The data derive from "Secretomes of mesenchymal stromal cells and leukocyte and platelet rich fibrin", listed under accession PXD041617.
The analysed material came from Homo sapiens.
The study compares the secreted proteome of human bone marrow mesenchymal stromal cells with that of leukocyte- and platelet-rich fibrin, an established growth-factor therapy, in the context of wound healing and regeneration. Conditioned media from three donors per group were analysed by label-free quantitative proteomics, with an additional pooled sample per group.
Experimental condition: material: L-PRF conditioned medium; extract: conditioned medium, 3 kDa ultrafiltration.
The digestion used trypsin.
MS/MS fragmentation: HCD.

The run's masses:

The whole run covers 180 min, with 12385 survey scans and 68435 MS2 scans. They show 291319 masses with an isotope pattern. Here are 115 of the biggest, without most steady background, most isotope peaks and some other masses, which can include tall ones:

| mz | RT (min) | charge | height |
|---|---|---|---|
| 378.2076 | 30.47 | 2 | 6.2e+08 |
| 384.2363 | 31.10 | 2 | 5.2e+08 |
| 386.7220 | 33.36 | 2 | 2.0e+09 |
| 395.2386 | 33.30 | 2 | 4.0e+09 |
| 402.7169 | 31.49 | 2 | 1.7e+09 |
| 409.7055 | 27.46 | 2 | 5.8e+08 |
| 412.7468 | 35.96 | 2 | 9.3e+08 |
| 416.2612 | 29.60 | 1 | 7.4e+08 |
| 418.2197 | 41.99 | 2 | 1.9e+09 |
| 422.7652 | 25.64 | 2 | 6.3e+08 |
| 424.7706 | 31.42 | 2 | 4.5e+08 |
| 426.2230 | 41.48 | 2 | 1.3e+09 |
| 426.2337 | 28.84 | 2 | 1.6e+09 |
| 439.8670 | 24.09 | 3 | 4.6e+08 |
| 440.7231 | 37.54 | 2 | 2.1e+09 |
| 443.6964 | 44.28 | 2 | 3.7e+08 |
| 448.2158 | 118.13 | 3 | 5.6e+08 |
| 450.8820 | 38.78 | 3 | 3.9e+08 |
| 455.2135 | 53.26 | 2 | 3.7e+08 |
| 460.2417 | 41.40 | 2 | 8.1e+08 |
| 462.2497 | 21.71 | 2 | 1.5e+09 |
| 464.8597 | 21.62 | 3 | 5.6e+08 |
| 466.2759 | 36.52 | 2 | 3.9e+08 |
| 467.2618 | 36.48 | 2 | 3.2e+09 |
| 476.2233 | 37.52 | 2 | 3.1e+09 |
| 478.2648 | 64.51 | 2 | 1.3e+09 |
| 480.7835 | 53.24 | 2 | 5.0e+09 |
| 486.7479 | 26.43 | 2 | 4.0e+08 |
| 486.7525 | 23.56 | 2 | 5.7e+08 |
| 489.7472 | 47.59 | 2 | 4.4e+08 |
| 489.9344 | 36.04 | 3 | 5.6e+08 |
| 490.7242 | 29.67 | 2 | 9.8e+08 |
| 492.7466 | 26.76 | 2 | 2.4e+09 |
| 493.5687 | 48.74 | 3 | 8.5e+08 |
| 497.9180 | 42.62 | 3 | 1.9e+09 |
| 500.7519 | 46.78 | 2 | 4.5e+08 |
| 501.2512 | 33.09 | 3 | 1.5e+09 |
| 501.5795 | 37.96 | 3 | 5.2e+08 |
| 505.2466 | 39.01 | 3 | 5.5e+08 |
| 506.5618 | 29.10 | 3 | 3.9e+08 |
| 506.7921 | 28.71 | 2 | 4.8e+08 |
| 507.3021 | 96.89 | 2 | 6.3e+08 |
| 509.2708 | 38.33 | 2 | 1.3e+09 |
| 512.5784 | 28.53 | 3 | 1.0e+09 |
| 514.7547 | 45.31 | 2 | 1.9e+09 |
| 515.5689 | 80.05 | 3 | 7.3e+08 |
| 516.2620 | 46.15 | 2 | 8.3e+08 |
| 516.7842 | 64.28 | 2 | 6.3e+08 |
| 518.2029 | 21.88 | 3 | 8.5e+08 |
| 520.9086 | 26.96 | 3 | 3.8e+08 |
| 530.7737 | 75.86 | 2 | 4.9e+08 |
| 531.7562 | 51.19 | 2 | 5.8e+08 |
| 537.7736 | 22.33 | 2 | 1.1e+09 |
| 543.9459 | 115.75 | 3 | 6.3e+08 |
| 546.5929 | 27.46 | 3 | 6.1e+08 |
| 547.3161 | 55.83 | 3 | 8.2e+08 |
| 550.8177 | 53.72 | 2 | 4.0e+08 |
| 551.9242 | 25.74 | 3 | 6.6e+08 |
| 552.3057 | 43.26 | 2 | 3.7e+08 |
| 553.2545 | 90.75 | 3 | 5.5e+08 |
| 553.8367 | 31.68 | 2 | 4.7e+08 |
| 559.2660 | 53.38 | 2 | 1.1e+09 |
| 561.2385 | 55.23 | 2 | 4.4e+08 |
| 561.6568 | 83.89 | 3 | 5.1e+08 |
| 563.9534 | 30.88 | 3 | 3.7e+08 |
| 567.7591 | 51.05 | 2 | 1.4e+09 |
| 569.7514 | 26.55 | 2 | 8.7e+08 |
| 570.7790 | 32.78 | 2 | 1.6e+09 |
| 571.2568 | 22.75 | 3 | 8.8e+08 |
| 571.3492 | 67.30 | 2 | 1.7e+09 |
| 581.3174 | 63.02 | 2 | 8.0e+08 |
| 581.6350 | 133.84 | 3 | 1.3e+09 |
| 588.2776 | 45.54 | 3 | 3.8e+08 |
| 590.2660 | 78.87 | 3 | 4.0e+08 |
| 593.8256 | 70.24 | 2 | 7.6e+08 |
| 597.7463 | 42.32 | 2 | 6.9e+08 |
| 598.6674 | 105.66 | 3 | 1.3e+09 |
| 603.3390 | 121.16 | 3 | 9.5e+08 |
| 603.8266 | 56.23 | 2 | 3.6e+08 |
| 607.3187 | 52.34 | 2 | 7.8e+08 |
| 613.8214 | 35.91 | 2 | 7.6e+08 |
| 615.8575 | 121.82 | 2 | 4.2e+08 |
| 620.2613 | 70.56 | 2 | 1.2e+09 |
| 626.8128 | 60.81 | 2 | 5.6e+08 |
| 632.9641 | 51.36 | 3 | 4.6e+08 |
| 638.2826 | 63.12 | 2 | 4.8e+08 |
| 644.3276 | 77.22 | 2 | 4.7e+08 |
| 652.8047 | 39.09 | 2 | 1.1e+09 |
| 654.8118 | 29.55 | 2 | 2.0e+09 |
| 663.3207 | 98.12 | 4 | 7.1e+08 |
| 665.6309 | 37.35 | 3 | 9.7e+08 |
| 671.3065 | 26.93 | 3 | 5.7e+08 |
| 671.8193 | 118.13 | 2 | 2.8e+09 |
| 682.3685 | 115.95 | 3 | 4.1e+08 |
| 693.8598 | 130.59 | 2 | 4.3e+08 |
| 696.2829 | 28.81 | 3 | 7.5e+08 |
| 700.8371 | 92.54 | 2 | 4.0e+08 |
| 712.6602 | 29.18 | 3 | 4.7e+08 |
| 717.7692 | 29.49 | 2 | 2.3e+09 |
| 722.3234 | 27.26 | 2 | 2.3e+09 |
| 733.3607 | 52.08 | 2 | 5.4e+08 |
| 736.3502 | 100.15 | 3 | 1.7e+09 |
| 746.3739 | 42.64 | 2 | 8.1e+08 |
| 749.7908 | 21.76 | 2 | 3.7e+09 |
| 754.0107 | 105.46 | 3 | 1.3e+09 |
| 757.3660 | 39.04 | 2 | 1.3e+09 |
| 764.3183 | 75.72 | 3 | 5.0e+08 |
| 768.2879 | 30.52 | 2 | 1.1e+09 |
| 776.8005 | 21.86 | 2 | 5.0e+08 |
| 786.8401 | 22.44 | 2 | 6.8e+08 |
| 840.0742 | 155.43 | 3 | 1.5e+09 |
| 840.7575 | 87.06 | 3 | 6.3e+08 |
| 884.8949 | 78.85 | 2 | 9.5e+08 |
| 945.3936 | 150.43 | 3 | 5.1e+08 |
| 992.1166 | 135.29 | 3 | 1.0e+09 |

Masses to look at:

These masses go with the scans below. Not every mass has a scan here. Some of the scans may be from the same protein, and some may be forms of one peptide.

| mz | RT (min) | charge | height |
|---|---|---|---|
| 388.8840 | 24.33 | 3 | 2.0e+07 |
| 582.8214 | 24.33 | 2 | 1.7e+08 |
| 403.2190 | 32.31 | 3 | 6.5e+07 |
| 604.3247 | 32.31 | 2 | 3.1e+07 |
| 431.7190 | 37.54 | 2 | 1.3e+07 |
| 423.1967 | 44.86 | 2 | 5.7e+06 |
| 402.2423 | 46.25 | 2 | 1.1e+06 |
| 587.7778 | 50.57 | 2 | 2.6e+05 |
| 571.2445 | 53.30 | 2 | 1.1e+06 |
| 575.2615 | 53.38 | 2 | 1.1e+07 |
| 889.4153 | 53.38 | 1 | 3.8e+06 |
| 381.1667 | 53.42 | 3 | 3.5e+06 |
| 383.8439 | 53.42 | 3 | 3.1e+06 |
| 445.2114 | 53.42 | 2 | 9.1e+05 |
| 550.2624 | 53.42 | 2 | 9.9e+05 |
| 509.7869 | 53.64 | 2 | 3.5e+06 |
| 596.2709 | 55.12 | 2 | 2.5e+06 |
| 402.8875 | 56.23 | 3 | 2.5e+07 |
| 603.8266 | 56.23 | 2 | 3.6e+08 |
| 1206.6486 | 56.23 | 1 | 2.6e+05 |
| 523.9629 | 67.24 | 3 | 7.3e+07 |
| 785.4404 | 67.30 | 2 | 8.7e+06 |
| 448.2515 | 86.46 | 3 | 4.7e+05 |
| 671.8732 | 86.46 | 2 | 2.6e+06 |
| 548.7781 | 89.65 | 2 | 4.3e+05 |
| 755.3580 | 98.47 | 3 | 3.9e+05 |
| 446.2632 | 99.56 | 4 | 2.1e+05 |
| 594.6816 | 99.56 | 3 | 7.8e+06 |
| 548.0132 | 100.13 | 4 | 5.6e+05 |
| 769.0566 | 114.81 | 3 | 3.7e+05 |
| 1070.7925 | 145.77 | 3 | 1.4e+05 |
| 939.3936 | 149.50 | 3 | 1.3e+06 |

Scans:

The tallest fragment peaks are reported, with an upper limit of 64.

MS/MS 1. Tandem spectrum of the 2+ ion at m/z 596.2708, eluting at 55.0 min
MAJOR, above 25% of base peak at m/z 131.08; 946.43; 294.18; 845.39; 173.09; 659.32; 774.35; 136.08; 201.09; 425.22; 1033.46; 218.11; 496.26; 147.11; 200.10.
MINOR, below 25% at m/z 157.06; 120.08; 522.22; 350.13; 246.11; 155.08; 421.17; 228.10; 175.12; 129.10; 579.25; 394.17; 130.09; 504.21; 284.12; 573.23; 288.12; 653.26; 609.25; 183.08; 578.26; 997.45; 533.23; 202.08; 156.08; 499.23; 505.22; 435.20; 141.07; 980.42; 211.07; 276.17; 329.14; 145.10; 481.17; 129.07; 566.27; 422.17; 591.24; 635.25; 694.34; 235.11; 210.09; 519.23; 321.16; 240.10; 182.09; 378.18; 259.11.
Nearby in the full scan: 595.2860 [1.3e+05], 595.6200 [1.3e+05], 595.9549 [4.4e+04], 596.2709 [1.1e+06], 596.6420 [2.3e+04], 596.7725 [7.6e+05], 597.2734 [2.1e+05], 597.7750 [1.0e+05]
ID: [+57.0215]-TSTADYAMFK
Confidence: strong
Marked peaks: 147.11 y1; 294.18 y2; 425.22 y3; 496.26 y4; 659.32 y5; 774.35 y6; 845.39 y7; 946.43 y8; 1033.46 y9; 246.11 b2; 129.10 y1-18; 130.09 y1-17; 276.17 y2-18; 228.10 b2-18; 329.14 b3-18; 131.08 a1; 218.11 a2; 145.10 int(TA-28); 155.08 int(TA-18); 173.09 int(TA); 235.11 int(YA); 288.12 int(TAD); 350.13 int(ADY); 421.17 int(ADYA); 481.17 int(DYAM); 120.08 immonium F; 136.08 immonium Y

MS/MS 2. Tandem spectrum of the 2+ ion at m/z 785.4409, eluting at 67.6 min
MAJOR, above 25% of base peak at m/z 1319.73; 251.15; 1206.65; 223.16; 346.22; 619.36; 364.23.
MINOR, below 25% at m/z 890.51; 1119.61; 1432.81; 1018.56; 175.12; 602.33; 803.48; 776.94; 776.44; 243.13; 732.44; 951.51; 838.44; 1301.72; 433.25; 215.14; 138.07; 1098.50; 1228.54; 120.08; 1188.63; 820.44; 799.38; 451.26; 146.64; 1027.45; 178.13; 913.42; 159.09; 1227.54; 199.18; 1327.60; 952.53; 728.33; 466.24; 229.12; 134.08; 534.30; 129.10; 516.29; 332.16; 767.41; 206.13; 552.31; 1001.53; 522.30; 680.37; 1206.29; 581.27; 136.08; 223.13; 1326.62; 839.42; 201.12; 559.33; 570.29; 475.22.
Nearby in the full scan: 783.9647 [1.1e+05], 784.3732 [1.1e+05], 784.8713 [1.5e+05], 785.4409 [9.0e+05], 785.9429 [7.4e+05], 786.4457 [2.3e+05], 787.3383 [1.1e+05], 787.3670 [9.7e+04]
ID: HLISTQSAIPYALR
Confidence: very strong
Marked peaks: 175.12 y1; 522.30 y4; 619.36 y5; 732.44 y6; 803.48 y7; 890.51 y8; 1018.56 y9; 1119.61 y10; 1206.65 y11; 1319.73 y12; 1432.81 y13; 251.15 b2; 364.23 b3; 451.26 b4; 680.37 b6; 838.44 b8; 602.33 y5-17; 1001.53 y9-17; 1188.63 y11-18; 1301.72 y12-18; 346.22 b3-18; 433.25 b4-18; 534.30 b5-18; 820.44 b8-18; 223.16 a2; 776.44 precursor-18(2+); 201.12 int(IS); 332.16 int(PYA); 136.08 immonium Y; 776.94 precursor-18(2+) iso1

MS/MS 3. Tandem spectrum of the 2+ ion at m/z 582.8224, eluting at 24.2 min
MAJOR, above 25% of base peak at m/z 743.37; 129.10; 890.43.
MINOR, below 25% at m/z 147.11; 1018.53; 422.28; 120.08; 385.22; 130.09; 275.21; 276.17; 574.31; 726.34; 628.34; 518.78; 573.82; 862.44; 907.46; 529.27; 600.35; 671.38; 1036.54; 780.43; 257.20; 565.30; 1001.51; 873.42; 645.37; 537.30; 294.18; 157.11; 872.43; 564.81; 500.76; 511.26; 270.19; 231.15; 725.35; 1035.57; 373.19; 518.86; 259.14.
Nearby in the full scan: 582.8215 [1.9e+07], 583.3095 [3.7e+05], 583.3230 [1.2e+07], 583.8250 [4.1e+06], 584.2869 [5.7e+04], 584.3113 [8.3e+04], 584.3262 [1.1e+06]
ID: RLDGSVDFKK
Confidence: very strong
Marked peaks: 147.11 y1; 275.21 y2; 422.28 y3; 537.30 y4; 780.43 y7; 270.19 b2; 385.22 b3; 529.27 b5; 628.34 b6; 743.37 b7; 890.43 b8; 1018.53 b9; 129.10 y1-18; 130.09 y1-17; 257.20 y2-18; 511.26 b5-18; 725.35 b7-18; 726.34 b7-17; 872.43 b8-18; 873.42 b8-17; 1001.51 b9-17; 500.76 b9-18(2+); 600.35 a6; 862.44 a8; 573.82 precursor-18(2+); 574.31 precursor-17(2+); 276.17 int(FK); 120.08 immonium F

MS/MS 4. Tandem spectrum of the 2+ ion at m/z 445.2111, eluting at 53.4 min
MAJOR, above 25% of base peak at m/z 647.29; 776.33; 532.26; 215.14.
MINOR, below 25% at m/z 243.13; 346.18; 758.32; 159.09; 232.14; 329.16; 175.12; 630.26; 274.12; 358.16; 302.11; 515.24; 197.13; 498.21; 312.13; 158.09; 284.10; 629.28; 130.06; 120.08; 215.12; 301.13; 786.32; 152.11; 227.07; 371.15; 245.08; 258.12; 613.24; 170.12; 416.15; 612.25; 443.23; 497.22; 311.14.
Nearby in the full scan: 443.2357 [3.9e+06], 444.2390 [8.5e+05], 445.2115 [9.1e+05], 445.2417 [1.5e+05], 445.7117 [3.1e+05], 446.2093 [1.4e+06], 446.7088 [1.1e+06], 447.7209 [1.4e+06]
ID: LEDWNGR
Confidence: very strong
Marked peaks: 175.12 y1; 232.14 y2; 346.18 y3; 532.26 y4; 647.29 y5; 776.33 y6; 243.13 b2; 358.16 b3; 158.09 y1-17; 215.12 y2-17; 329.16 y3-17; 515.24 y4-17; 258.12 y4-17(2+); 629.28 y5-18; 630.26 y5-17; 758.32 y6-18; 215.14 a2; 227.07 int(ED-18); 245.08 int(ED); 274.12 int(DW-28); 301.13 int(WN); 302.11 int(DW); 416.15 int(DWN); 159.09 immonium W

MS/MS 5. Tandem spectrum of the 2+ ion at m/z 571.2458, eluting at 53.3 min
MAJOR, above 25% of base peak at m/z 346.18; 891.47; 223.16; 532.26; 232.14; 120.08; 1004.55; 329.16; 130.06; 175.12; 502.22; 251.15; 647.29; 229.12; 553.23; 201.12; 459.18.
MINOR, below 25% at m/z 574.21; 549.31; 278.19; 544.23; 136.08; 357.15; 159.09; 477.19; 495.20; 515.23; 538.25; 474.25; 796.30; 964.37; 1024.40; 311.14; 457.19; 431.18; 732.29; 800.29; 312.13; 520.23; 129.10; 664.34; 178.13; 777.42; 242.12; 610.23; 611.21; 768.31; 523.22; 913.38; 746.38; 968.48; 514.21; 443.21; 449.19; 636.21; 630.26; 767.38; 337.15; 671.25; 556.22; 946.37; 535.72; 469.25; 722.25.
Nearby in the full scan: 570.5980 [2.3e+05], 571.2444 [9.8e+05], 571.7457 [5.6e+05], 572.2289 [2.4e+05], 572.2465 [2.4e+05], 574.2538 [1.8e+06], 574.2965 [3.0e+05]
Against scan 4, the neutral mass is about 252.07 Da heavier. The peaks in common include that scan's y1, y2, y3, y4 and y5. Moved by the same mass: that scan's b2 to 495.20 (b4 here), b3 to 610.23 (b5 here).
ID: VELEDWNGR + an aluminium ion in place of three protons (+23.958 Da) (site open)
Confidence: strong
Marked peaks: 175.12 y1; 232.14 y2; 346.18 y3; 532.26 y4; 647.29 y5; 800.29 y6; 913.38 y7; 457.19 y7(2+); 229.12 b2; 495.20 b4; 610.23 b5; 329.16 y3-17; 515.23 y4-17; 630.26 y5-17; 1024.40 y8-18; 477.19 b4-18; 201.12 a2; 159.09 immonium W

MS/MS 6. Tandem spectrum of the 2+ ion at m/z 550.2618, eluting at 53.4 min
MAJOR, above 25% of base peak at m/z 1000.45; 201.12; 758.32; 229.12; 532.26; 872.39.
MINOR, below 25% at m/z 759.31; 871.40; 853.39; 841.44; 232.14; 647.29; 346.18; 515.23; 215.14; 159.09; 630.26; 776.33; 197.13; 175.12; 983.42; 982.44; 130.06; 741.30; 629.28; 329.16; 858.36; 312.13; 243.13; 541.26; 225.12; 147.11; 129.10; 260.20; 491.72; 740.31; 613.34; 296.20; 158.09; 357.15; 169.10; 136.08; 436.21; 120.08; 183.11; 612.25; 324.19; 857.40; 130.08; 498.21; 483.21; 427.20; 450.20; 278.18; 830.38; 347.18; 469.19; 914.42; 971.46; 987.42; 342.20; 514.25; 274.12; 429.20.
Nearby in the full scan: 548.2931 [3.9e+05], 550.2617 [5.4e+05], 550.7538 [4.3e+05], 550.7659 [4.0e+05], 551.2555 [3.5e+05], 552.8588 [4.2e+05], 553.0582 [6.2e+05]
Against scan 5, the neutral mass is about 41.97 Da lighter. Shared peaks include scan 5's b2, y1, y2, y3, y4 and y5. Moved by the same mass, divided by the ion's charge: scan 5's y6 to 758.32, y7 to 871.40, y7(2+) to 436.21.
ID: VELE[-18.0106]DWNGR
Confidence: moderate
Other possibilities: VELED[-18.0106]WNGR (very weak)
The peaks do not settle the modification site.
Marked peaks (top candidate): 175.12 y1; 232.14 y2; 346.18 y3; 532.26 y4; 647.29 y5; 758.32 y6; 871.40 y7; 436.21 y7(2+); 1000.45 y8; 229.12 b2; 342.20 b3; 158.09 y1-17; 329.16 y3-17; 514.25 y4-18; 515.23 y4-17; 629.28 y5-18; 630.26 y5-17; 740.31 y6-18; 741.30 y6-17; 853.39 y7-18; 427.20 y7-18(2+); 982.44 y8-18; 983.42 y8-17; 491.72 y8-18(2+); 324.19 b3-18; 201.12 a2; 541.26 precursor-18(2+); 197.13 int(LE[-18.0106]-28); 215.14 int(EL-28); 225.12 int(LE[-18.0106]); 243.13 int(EL); 469.19 int(ELE[-18.0106]D); 159.09 immonium W

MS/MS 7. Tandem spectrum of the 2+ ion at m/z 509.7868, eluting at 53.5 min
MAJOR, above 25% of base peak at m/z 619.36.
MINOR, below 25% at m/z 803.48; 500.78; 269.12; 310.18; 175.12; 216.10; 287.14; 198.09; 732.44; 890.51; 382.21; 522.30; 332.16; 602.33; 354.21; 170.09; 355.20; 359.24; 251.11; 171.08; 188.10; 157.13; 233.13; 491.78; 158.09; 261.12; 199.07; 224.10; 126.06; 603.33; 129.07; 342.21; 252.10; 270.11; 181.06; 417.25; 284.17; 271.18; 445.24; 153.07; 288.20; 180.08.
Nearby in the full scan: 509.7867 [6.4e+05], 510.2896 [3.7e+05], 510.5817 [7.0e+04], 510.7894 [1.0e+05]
Against scan 2, the neutral mass is about 551.31 Da lighter. The peaks in common include that scan's y1, y4, y5, y6, y7 and y8. Shifted by that mass: that scan's b8 to 287.14 (b3 here).
ID: QSAIPYALR
Confidence: very strong
Marked peaks: 175.12 y1; 288.20 y2; 359.24 y3; 522.30 y4; 619.36 y5; 310.18 y5(2+); 732.44 y6; 803.48 y7; 890.51 y8; 216.10 b2; 287.14 b3; 158.09 y1-17; 271.18 y2-17; 342.21 y3-17; 602.33 y5-17; 198.09 b2-18; 199.07 b2-17; 269.12 b3-18; 270.11 b3-17; 382.21 b4-18; 188.10 a2; 500.78 precursor-18(2+); 233.13 int(PY-28); 261.12 int(PY); 332.16 int(PYA); 445.24 int(AIPY)

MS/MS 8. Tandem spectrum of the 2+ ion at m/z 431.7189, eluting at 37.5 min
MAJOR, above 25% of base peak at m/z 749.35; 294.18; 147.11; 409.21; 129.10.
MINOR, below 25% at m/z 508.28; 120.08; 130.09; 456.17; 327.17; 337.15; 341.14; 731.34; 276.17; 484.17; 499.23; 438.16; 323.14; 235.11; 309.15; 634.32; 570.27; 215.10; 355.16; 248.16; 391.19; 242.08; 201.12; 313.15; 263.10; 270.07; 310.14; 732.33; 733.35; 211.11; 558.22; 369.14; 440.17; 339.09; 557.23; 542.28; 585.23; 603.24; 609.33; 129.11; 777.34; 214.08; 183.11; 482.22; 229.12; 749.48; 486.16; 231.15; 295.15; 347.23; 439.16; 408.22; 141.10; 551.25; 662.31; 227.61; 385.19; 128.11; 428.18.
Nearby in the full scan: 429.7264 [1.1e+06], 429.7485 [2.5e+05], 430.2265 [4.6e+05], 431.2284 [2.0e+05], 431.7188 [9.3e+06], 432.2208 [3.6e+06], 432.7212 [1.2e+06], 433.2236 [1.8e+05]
ID: LDGS[-18.0106]VDFK
Confidence: moderate
Other possibilities: LD[-18.0106]GSVDFK (very weak)
The peaks do not settle the modification site.
Marked peaks (top candidate): 147.11 y1; 294.18 y2; 409.21 y3; 508.28 y4; 634.32 y6; 749.35 y7; 229.12 b2; 355.16 b4; 129.10 y1-18; 130.09 y1-17; 276.17 y2-18; 391.19 y3-18; 731.34 y7-18; 211.11 b2-18; 337.15 b4-18; 551.25 b6-18; 201.12 a2; 327.17 a4; 215.10 int(VD); 235.11 int(DF-28); 242.08 int(DGS[-18.0106]); 263.10 int(DF); 341.14 int(DGS[-18.0106]V); 120.08 immonium F

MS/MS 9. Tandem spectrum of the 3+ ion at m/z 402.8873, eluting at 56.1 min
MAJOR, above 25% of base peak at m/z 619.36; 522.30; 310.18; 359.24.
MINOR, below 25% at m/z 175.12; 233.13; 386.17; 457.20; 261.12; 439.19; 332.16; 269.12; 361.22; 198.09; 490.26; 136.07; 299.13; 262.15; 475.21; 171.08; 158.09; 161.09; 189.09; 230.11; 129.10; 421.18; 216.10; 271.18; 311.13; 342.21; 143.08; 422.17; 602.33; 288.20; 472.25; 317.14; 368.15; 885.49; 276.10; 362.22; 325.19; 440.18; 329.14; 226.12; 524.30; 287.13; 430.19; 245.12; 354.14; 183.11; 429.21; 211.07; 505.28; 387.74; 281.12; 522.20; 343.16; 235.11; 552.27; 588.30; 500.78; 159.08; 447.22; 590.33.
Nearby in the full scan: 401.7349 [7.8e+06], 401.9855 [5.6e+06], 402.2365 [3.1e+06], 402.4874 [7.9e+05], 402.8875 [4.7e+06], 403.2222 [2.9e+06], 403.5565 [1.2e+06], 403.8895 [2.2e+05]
Against scan 7, the neutral mass is about 188.08 Da heavier. Shared peaks include that scan's y1, y2, y3, y4, y5 and y5(2+). Moved by the same mass: scan 7's b3 to 475.21 (b5 here).
ID: STQSAIPYALR
Confidence: very strong
Marked peaks: 175.12 y1; 288.20 y2; 359.24 y3; 522.30 y4; 619.36 y5; 310.18 y5(2+); 189.09 b2; 317.14 b3; 475.21 b5; 588.30 b6; 158.09 y1-17; 271.18 y2-17; 342.21 y3-17; 505.28 y4-17; 602.33 y5-17; 500.78 y9-18(2+); 171.08 b2-18; 299.13 b3-18; 386.17 b4-18; 457.20 b5-18; 161.09 a2; 159.08 int(SA); 198.09 int(QS-18); 216.10 int(QS); 230.11 int(TQ); 233.13 int(PY-28); 235.11 int(YA); 261.12 int(PY); 269.12 int(QSA-18); 287.13 int(QSA); 332.16 int(PYA); 136.07 immonium Y

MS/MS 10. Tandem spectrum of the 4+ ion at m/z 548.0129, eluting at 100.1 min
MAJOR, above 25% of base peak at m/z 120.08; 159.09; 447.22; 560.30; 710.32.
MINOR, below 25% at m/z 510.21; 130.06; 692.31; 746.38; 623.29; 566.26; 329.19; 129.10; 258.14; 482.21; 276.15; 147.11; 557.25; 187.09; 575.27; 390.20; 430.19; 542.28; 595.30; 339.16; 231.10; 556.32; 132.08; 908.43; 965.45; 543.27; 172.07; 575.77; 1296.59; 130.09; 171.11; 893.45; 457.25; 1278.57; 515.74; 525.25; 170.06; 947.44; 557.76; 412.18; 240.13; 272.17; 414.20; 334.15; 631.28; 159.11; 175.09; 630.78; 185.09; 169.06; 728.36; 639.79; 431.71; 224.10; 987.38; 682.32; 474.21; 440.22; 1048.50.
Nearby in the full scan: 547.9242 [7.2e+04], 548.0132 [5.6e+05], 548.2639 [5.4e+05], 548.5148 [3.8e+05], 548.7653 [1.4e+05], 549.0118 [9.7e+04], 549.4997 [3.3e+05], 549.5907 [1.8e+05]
ID: [-18.0106]-EGFGHLSPTGTTEFWLGNEK
Confidence: moderate
Marked peaks: 147.11 y1; 276.15 y2; 390.20 y3; 447.22 y4; 560.30 y5; 746.38 y6; 893.45 y7; 169.06 b2; 510.21 b5; 623.29 b6; 710.32 b7; 908.43 b9; 965.45 b10; 1296.59 b13; 129.10 y1-18; 130.09 y1-17; 258.14 y2-18; 187.09 y3-17(2+); 430.19 y4-17; 543.27 y5-17; 692.31 b7-18; 947.44 b10-18; 575.27 b12-18(2+); 1278.57 b13-18; 639.79 b13-18(2+); 482.21 a5; 595.30 a6; 171.11 int(LG); 172.07 int(GN); 185.09 int(SP); 231.10 int(TE); 334.15 int(FW); 414.20 int(LGNE); 120.08 immonium F; 159.09 immonium W

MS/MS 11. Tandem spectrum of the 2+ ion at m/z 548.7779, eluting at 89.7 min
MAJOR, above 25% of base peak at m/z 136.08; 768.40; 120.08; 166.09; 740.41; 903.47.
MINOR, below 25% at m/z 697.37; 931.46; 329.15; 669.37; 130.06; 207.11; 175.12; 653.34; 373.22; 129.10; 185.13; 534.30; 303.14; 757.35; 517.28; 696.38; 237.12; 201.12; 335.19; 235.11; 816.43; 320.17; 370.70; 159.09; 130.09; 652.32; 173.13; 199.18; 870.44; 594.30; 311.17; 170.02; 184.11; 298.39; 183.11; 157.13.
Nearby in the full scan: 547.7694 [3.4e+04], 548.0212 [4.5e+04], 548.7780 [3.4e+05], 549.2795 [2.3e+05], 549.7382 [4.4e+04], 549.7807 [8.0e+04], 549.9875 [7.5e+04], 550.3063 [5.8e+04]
ID: YRLTYAYF
Confidence: very strong
Marked peaks: 166.09 y1; 329.15 y2; 320.17 b2; 534.30 b4; 697.37 b5; 768.40 b6; 931.46 b7; 303.14 b2-17; 517.28 b4-17; 669.37 a5; 740.41 a6; 903.47 a7; 207.11 int(YA-28); 235.11 int(YA); 120.08 immonium F; 136.08 immonium Y

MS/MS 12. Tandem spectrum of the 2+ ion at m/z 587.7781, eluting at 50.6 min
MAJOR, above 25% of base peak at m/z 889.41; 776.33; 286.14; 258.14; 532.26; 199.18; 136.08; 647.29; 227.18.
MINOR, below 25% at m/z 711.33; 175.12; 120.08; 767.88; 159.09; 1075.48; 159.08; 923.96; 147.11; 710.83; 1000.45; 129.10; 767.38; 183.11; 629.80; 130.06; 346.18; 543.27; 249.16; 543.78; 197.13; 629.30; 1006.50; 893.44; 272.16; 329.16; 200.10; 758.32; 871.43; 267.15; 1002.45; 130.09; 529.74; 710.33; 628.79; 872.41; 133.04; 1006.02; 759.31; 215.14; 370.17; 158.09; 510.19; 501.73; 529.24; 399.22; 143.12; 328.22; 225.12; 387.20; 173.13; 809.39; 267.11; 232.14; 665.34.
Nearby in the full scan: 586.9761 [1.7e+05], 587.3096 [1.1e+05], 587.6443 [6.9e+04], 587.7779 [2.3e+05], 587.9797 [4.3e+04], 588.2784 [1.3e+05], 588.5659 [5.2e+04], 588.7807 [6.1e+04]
Compared with scan 5, the neutral mass is about 33.06 Da heavier. Shared peaks include scan 5's y1, y2, y3, y4 and y5.
ID: VE[+57.0215]LEDWNGR
Confidence: moderate
Other possibilities: [+57.0215]-VELEDWNGR (very weak)
The peaks do not settle the modification site.
Marked peaks (top candidate): 175.12 y1; 232.14 y2; 346.18 y3; 532.26 y4; 647.29 y5; 776.33 y6; 889.41 y7; 1075.48 y8; 286.14 b2; 399.22 b3; 1000.45 b8; 158.09 y1-17; 329.16 y3-17; 758.32 y6-18; 759.31 y6-17; 529.24 y8-18(2+); 258.14 a2; 159.09 immonium W; 529.74 y8-18(2+) iso1

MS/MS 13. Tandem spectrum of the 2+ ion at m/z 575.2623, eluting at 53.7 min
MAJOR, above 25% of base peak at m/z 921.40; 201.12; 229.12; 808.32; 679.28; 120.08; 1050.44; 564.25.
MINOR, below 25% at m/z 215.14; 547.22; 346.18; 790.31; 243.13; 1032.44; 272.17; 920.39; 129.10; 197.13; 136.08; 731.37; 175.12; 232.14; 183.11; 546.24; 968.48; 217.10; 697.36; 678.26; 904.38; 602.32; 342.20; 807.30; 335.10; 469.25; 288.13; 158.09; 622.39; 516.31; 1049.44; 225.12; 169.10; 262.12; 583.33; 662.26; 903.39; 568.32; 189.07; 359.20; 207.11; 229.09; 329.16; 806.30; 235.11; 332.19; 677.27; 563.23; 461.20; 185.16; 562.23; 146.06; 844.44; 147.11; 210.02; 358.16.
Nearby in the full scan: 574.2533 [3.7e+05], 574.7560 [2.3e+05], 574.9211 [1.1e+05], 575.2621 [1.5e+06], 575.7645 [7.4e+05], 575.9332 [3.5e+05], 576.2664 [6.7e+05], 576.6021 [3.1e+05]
Against scan 5, this peptide measures about 8.03 Da heavier. Shared peaks include scan 5's b2, y1, y2 and y3. Shifted by that mass, divided by the ion's charge: scan 5's y6 to 808.32, y7 to 921.40, y7(2+) to 461.20.
ID: VELEDW[+31.9898]NGR
Confidence: strong
Marked peaks: 175.12 y1; 232.14 y2; 346.18 y3; 564.25 y4; 679.28 y5; 808.32 y6; 921.40 y7; 461.20 y7(2+); 1050.44 y8; 229.12 b2; 342.20 b3; 158.09 y1-17; 329.16 y3-17; 546.24 y4-18; 547.22 y4-17; 662.26 y5-17; 790.31 y6-18; 903.39 y7-18; 904.38 y7-17; 1032.44 y8-18; 201.12 a2; 215.14 int(EL-28); 225.12 int(EL-18); 243.13 int(EL); 358.16 int(LED)

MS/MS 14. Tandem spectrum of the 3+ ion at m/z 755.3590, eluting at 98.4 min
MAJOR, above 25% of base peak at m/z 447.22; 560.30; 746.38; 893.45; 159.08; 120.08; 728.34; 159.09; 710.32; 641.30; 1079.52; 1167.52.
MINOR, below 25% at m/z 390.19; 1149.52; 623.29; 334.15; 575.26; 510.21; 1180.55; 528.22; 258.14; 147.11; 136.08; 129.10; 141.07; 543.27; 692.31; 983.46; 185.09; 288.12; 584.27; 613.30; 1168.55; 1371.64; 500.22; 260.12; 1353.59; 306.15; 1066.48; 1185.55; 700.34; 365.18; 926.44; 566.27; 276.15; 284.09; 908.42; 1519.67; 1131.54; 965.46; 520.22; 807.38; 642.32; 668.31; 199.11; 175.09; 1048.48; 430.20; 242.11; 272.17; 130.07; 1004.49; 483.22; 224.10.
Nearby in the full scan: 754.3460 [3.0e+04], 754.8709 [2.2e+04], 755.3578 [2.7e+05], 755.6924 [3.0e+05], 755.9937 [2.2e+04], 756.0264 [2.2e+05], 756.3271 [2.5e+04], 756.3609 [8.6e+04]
ID: EGFGHLSPTGTTE[+57.0215]FWLGNEK
Confidence: strong
Marked peaks: 147.11 y1; 276.15 y2; 390.19 y3; 447.22 y4; 560.30 y5; 746.38 y6; 893.45 y7; 1079.52 y8; 1180.55 y9; 528.22 b5; 641.30 b6; 728.34 b7; 926.44 b9; 983.46 b10; 1185.55 b12; 1371.64 b13; 129.10 y1-18; 258.14 y2-18; 430.20 y4-17; 543.27 y5-17; 365.18 y6-17(2+); 510.21 b5-18; 623.29 b6-18; 710.32 b7-18; 807.38 b8-18; 908.42 b9-18; 965.46 b10-18; 483.22 b10-18(2+); 1066.48 b11-18; 1167.52 b12-18; 584.27 b12-18(2+); 1353.59 b13-18; 159.08 a2; 306.15 a3; 700.34 a7; 185.09 int(SP); 199.11 int(PT); 242.11 int(TGT-18); 260.12 int(TGT); 288.12 int(TE[+57.0215]); 520.22 int(E[+57.0215]FW); 120.08 immonium F; 159.09 immonium W

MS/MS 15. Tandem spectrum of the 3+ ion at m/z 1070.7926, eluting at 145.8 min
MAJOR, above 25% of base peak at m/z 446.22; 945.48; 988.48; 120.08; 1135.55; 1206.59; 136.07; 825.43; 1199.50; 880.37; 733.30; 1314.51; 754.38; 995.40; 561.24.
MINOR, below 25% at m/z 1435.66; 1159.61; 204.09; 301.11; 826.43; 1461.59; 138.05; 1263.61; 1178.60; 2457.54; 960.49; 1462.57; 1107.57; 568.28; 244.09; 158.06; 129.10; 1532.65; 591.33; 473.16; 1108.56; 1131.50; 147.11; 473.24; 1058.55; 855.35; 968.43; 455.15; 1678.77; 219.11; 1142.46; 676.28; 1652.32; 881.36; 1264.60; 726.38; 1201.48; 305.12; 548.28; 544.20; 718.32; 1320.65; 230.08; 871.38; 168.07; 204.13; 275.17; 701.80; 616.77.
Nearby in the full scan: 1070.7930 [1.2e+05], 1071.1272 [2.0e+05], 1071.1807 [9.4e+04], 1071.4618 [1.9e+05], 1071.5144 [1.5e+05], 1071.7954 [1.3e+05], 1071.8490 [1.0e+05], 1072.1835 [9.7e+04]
ID: [+57.0215]-YRLTYAYFAGGDAGDAFDGFDFGDDPSDK
Confidence: moderate
Marked peaks: 147.11 y1; 446.22 y4; 561.24 y5; 676.28 y6; 733.30 y7; 880.37 y8; 995.40 y9; 1142.46 y10; 1199.50 y11; 1314.51 y12; 1461.59 y13; 591.33 b4; 754.38 b5; 825.43 b6; 988.48 b7; 1135.55 b8; 568.28 b8(2+); 1206.59 b9; 1263.61 b10; 1320.65 b11; 1435.66 b12; 1678.77 b15; 1532.65 b28(2+); 129.10 y1-18; 960.49 a7; 1107.57 a8; 1178.60 a9; 219.11 int(FA); 230.08 int(GGD); 244.09 int(GDA); 301.11 int(AGGD); 120.08 immonium F; 136.07 immonium Y

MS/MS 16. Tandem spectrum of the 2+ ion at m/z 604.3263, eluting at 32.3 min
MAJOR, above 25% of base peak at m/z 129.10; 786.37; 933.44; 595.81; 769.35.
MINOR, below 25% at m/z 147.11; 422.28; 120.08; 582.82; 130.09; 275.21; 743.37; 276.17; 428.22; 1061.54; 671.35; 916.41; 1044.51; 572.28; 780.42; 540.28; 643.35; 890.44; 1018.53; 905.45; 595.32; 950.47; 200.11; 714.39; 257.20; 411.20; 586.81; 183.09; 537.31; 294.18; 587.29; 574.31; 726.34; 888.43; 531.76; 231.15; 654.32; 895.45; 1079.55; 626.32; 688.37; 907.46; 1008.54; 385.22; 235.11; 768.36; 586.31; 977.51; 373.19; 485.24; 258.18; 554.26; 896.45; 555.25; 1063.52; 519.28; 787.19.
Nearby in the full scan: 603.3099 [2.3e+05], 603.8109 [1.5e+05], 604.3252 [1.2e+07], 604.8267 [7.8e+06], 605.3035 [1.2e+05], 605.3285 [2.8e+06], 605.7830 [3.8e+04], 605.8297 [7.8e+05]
Relative to scan 3, the neutral mass is about 43.01 Da heavier. The peaks in common include scan 3's y1, y2, y3, y4 and y7. Shifted by that mass: that scan's b3 to 428.22, b5 to 572.28, b6 to 671.35, b7 to 786.37, b8 to 933.44.
ID: [+43.0058]-RLDGSVDFKK
Confidence: strong
Marked peaks: 147.11 y1; 275.21 y2; 422.28 y3; 537.31 y4; 780.42 y7; 895.45 y8; 1008.54 y9; 200.11 b1; 428.22 b3; 485.24 b4; 572.28 b5; 671.35 b6; 786.37 b7; 933.44 b8; 1061.54 b9; 129.10 y1-18; 130.09 y1-17; 257.20 y2-18; 258.18 y2-17; 411.20 b3-17; 555.25 b5-17; 654.32 b6-17; 768.36 b7-18; 769.35 b7-17; 916.41 b8-17; 1044.51 b9-17; 643.35 a6; 905.45 a8; 595.32 precursor-18(2+); 595.81 precursor-17(2+); 276.17 int(FK); 120.08 immonium F

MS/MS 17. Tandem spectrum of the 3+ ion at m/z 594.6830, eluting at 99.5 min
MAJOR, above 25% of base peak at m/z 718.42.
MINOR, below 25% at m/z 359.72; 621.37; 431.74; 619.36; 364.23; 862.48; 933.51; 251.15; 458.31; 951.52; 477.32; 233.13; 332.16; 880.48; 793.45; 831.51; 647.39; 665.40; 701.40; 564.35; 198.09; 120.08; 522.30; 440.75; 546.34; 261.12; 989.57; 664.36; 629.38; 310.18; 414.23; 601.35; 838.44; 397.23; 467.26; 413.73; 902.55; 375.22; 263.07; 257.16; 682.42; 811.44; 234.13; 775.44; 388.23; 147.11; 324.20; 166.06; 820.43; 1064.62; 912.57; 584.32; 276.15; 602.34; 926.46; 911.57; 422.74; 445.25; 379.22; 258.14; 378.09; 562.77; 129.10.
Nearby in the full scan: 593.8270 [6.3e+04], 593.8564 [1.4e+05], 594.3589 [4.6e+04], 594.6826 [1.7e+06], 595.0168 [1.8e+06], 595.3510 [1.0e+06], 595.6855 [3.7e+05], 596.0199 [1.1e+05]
ID: IHLISTQSAIPYALRV
Confidence: very strong
Marked peaks: 458.31 y4; 621.37 y5; 718.42 y6; 359.72 y6(2+); 831.51 y7; 902.55 y8; 989.57 y9; 251.15 b2; 364.23 b3; 477.32 b4; 564.35 b5; 665.40 b6; 793.45 b7; 397.23 b7(2+); 880.48 b8; 440.75 b8(2+); 951.52 b9; 1064.62 b10; 257.16 y2-17; 701.40 y6-17; 546.34 b5-18; 647.39 b6-18; 324.20 b6-18(2+); 775.44 b7-18; 388.23 b7-18(2+); 862.48 b8-18; 431.74 b8-18(2+); 933.51 b9-18; 467.26 b9-18(2+); 233.13 int(PY-28); 261.12 int(PY); 332.16 int(PYA); 445.25 int(AIPY); 601.35 int(PYALR)

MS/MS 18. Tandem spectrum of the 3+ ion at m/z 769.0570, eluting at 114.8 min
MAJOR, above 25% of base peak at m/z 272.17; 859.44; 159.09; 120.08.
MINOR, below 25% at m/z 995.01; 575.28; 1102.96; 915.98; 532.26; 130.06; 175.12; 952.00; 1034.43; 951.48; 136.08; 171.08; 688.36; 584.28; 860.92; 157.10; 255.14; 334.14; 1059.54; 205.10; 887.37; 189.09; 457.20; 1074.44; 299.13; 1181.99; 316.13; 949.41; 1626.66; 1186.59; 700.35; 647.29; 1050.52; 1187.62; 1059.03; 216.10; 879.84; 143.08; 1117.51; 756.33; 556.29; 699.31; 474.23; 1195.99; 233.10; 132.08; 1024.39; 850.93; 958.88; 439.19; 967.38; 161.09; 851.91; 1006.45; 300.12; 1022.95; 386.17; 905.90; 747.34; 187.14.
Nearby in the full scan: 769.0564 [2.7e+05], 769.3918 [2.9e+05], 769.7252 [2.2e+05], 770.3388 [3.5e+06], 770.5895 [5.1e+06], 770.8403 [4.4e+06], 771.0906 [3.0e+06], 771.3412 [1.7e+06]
Compared with scan 9, this peptide measures about 1098.51 Da heavier. Recurring here: that scan's b2 and y1. Shifted by that mass, divided by the ion's charge: scan 9's y5(2+) to 859.44 (y14(2+) here).
ID: STQSAIPYALRVELEDWNGR
Confidence: strong
Marked peaks: 175.12 y1; 532.26 y4; 647.29 y5; 1117.51 y9; 859.44 y14(2+); 915.98 y15(2+); 951.48 y16(2+); 995.01 y17(2+); 1059.03 y18(2+); 189.09 b2; 850.93 y14-17(2+); 1050.52 y18-17(2+); 171.08 b2-18; 299.13 b3-18; 300.12 b3-17; 386.17 b4-18; 457.20 b5-18; 700.35 b13-17(2+); 161.09 a2; 136.08 immonium Y; 159.09 immonium W; 1059.54 y18(2+) iso1

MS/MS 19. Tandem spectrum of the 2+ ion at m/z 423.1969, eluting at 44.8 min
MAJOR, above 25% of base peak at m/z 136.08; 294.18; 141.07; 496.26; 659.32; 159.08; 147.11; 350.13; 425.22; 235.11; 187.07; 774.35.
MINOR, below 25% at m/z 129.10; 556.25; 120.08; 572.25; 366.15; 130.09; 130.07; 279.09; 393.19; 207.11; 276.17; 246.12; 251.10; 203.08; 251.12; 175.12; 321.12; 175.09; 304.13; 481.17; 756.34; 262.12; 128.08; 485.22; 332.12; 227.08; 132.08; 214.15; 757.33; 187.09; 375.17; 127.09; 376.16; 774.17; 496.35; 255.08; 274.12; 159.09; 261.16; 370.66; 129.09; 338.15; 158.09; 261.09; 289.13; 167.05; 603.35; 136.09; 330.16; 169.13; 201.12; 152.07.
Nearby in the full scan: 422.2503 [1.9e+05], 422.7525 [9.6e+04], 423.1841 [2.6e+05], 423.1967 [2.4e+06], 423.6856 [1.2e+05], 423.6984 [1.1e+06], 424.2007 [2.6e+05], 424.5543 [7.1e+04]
Relative to scan 1, the neutral mass is about 346.15 Da lighter. Recurring here: scan 1's y1, y2, y3, y4, y5 and y6.
ID: ADYAMFK
Confidence: very strong
Marked peaks: 147.11 y1; 294.18 y2; 425.22 y3; 496.26 y4; 659.32 y5; 330.16 y5(2+); 774.35 y6; 187.07 b2; 350.13 b3; 129.10 y1-18; 130.09 y1-17; 276.17 y2-18; 756.34 y6-18; 332.12 b3-18; 159.08 a2; 175.09 int(AM-28); 203.08 int(AM); 207.11 int(YA-28); 235.11 int(YA); 366.15 int(YAM); 481.17 int(DYAM); 120.08 immonium F; 136.08 immonium Y

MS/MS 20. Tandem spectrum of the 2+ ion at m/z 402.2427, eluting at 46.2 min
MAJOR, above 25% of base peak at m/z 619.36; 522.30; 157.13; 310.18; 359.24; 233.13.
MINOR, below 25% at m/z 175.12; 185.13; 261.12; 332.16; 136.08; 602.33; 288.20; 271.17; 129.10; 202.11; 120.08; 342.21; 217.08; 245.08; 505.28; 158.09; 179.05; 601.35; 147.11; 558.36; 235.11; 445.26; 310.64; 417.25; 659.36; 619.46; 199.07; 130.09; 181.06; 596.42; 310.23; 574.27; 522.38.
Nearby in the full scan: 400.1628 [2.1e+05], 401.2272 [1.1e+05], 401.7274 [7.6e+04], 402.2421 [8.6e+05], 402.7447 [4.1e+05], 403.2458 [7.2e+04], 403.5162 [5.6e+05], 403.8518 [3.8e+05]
Relative to scan 7, the neutral mass is about 215.09 Da lighter. The peaks in common include scan 7's y1, y2, y3, y4, y5 and y5(2+).
ID: AIPYALR
Confidence: very strong
Marked peaks: 175.12 y1; 288.20 y2; 359.24 y3; 522.30 y4; 619.36 y5; 310.18 y5(2+); 185.13 b2; 158.09 y1-17; 271.17 y2-17; 342.21 y3-17; 505.28 y4-17; 602.33 y5-17; 157.13 a2; 233.13 int(PY-28); 235.11 int(YA); 261.12 int(PY); 136.08 immonium Y

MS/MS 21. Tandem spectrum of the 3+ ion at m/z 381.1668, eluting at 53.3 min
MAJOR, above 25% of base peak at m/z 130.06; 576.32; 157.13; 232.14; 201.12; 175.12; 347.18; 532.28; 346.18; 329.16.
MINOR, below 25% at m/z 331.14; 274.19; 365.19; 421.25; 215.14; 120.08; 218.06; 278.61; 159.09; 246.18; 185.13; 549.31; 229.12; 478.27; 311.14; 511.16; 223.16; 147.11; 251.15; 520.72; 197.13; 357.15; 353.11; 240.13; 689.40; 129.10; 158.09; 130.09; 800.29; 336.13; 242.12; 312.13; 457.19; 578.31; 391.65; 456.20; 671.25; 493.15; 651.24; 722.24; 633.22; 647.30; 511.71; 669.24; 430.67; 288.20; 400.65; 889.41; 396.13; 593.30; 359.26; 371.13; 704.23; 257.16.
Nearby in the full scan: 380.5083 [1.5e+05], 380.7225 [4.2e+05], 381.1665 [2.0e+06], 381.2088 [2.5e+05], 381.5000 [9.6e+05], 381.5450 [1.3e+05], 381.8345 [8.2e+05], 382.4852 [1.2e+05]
Same neutral mass as scan 5, in a different charge state and at about the same time. A modification may sit on another residue here, which would move the fragments between the two sites. Shared peaks include scan 5's b2, y1, y2, y3, y6 and y7(2+).
ID: VELEDWNGR, carrying an aluminium ion in place of three protons (+23.958 Da) at an undetermined site
Confidence: strong
Marked peaks: 175.12 y1; 232.14 y2; 346.18 y3; 671.25 y5; 336.13 y5(2+); 800.29 y6; 400.65 y6(2+); 457.19 y7(2+); 229.12 b2; 158.09 y1-17; 329.16 y3-17; 391.65 y6-18(2+); 201.12 a2; 511.16 int(ELED[+23.9581]); 159.09 immonium W

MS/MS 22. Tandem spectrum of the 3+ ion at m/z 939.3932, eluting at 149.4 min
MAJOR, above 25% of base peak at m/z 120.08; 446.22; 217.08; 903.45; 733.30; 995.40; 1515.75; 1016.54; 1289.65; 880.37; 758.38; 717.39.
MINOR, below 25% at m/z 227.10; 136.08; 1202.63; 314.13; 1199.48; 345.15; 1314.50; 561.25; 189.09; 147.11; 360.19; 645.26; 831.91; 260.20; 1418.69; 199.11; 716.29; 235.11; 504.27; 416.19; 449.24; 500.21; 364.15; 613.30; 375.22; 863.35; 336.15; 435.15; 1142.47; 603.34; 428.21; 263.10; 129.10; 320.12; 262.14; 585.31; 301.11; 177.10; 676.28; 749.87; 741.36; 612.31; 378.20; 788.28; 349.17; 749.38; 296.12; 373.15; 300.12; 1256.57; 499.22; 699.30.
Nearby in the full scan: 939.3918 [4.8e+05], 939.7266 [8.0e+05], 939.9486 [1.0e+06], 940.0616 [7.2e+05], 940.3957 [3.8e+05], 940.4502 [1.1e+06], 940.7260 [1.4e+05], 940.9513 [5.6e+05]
ID: unidentified

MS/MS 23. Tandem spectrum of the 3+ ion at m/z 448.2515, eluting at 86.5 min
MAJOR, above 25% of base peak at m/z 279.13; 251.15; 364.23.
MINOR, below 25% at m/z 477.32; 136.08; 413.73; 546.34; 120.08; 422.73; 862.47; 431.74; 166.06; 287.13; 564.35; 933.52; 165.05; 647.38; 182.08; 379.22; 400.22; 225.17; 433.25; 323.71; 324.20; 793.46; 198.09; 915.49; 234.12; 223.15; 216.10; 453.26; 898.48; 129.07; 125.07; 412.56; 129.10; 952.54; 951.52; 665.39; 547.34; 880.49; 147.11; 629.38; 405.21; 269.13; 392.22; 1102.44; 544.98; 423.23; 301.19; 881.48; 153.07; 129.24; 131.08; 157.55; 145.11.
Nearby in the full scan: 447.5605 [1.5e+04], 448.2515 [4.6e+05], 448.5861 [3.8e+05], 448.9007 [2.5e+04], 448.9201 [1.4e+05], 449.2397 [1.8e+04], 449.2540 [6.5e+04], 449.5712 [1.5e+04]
Relative to scan 17, this peptide measures about 439.29 Da lighter. Shared peaks include scan 17's b2, b3, b4, b5, b6, b7, b8 and b9. Moved by the same mass: scan 17's y5 to 182.08 (y1 here), y6 to 279.13 (y2 here).
ID: IHLISTQSAIPY
Confidence: very strong
Marked peaks: 182.08 y1; 279.13 y2; 392.22 y3; 251.15 b2; 364.23 b3; 477.32 b4; 564.35 b5; 665.39 b6; 793.46 b7; 880.49 b8; 951.52 b9; 546.34 b5-18; 647.38 b6-18; 324.20 b6-18(2+); 862.47 b8-18; 431.74 b8-18(2+); 933.52 b9-18; 223.15 a2; 198.09 int(QS-18); 216.10 int(QS); 269.13 int(QSA-18); 287.13 int(QSA); 400.22 int(QSAI); 136.08 immonium Y

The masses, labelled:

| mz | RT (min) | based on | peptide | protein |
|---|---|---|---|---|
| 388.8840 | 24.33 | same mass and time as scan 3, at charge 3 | RLDGSVDFKK | FGG |
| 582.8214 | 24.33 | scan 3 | RLDGSVDFKK | FGG |
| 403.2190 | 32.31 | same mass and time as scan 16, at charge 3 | [+43.0058]-RLDGSVDFKK | FGG |
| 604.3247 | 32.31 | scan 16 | [+43.0058]-RLDGSVDFKK | FGG |
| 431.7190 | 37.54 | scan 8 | LDGS[-18.0106]VDFK (site uncertain) | FGG |
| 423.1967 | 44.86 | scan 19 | ADYAMFK | FGG |
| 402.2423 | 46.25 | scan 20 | AIPYALR | FGG |
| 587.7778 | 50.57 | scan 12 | VE[+57.0215]LEDWNGR (site uncertain) | FGG |
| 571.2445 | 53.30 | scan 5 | VELEDWNGR plus an aluminium ion in place of three protons (+23.958 Da), site not determined | FGG |
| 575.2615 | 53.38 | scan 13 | VELEDW[+31.9898]NGR | FGG |
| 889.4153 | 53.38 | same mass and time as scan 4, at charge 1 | LEDWNGR | FGG |
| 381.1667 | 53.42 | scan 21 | VELEDWNGR and an aluminium ion in place of three protons (+23.958 Da), position not fixed by the fragments | FGG |
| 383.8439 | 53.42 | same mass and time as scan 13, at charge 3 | VELEDW[+31.9898]NGR | FGG |
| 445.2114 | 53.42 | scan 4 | LEDWNGR | FGG |
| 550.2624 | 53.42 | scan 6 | VELE[-18.0106]DWNGR (site uncertain) | FGG |
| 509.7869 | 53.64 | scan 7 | QSAIPYALR | FGG |
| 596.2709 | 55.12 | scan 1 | [+57.0215]-TSTADYAMFK | FGG |
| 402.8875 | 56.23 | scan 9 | STQSAIPYALR | FGG |
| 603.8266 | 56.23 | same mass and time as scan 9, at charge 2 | STQSAIPYALR | FGG |
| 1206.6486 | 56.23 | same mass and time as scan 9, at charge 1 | STQSAIPYALR | FGG |
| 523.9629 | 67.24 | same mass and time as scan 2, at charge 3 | HLISTQSAIPYALR | FGG |
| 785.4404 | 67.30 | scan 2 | HLISTQSAIPYALR | FGG |
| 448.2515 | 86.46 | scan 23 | IHLISTQSAIPY | FGG |
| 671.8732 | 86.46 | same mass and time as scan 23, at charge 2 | IHLISTQSAIPY | FGG |
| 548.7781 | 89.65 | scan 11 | YRLTYAYF | FGG |
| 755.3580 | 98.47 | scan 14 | EGFGHLSPTGTTE[+57.0215]FWLGNEK | FGG |
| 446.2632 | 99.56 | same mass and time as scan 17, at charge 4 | IHLISTQSAIPYALRV | FGG |
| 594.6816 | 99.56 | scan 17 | IHLISTQSAIPYALRV | FGG |
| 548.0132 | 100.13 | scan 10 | [-18.0106]-EGFGHLSPTGTTEFWLGNEK (uncertain) | FGG, if the peptide is right |
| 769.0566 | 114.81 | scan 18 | STQSAIPYALRVELEDWNGR | FGG |
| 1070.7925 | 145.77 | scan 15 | [+57.0215]-YRLTYAYFAGGDAGDAFDGFDFGDDPSDK (uncertain) | FGG, if the peptide is right |
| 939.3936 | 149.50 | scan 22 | unlabelled | - |

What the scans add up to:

- Scans 1, 2, 3, 4, 5, 6, 7, 8, 9, 11, 12, 13, 14, 16, 17, 18, 19, 20, 21 and 23: 15 peptides of Fibrinogen gamma chain (FGG, P02679). These scans cover residues 223-232, 239-292 and 300-307 of its 453 residues. Scans 10 and 15 may belong here too.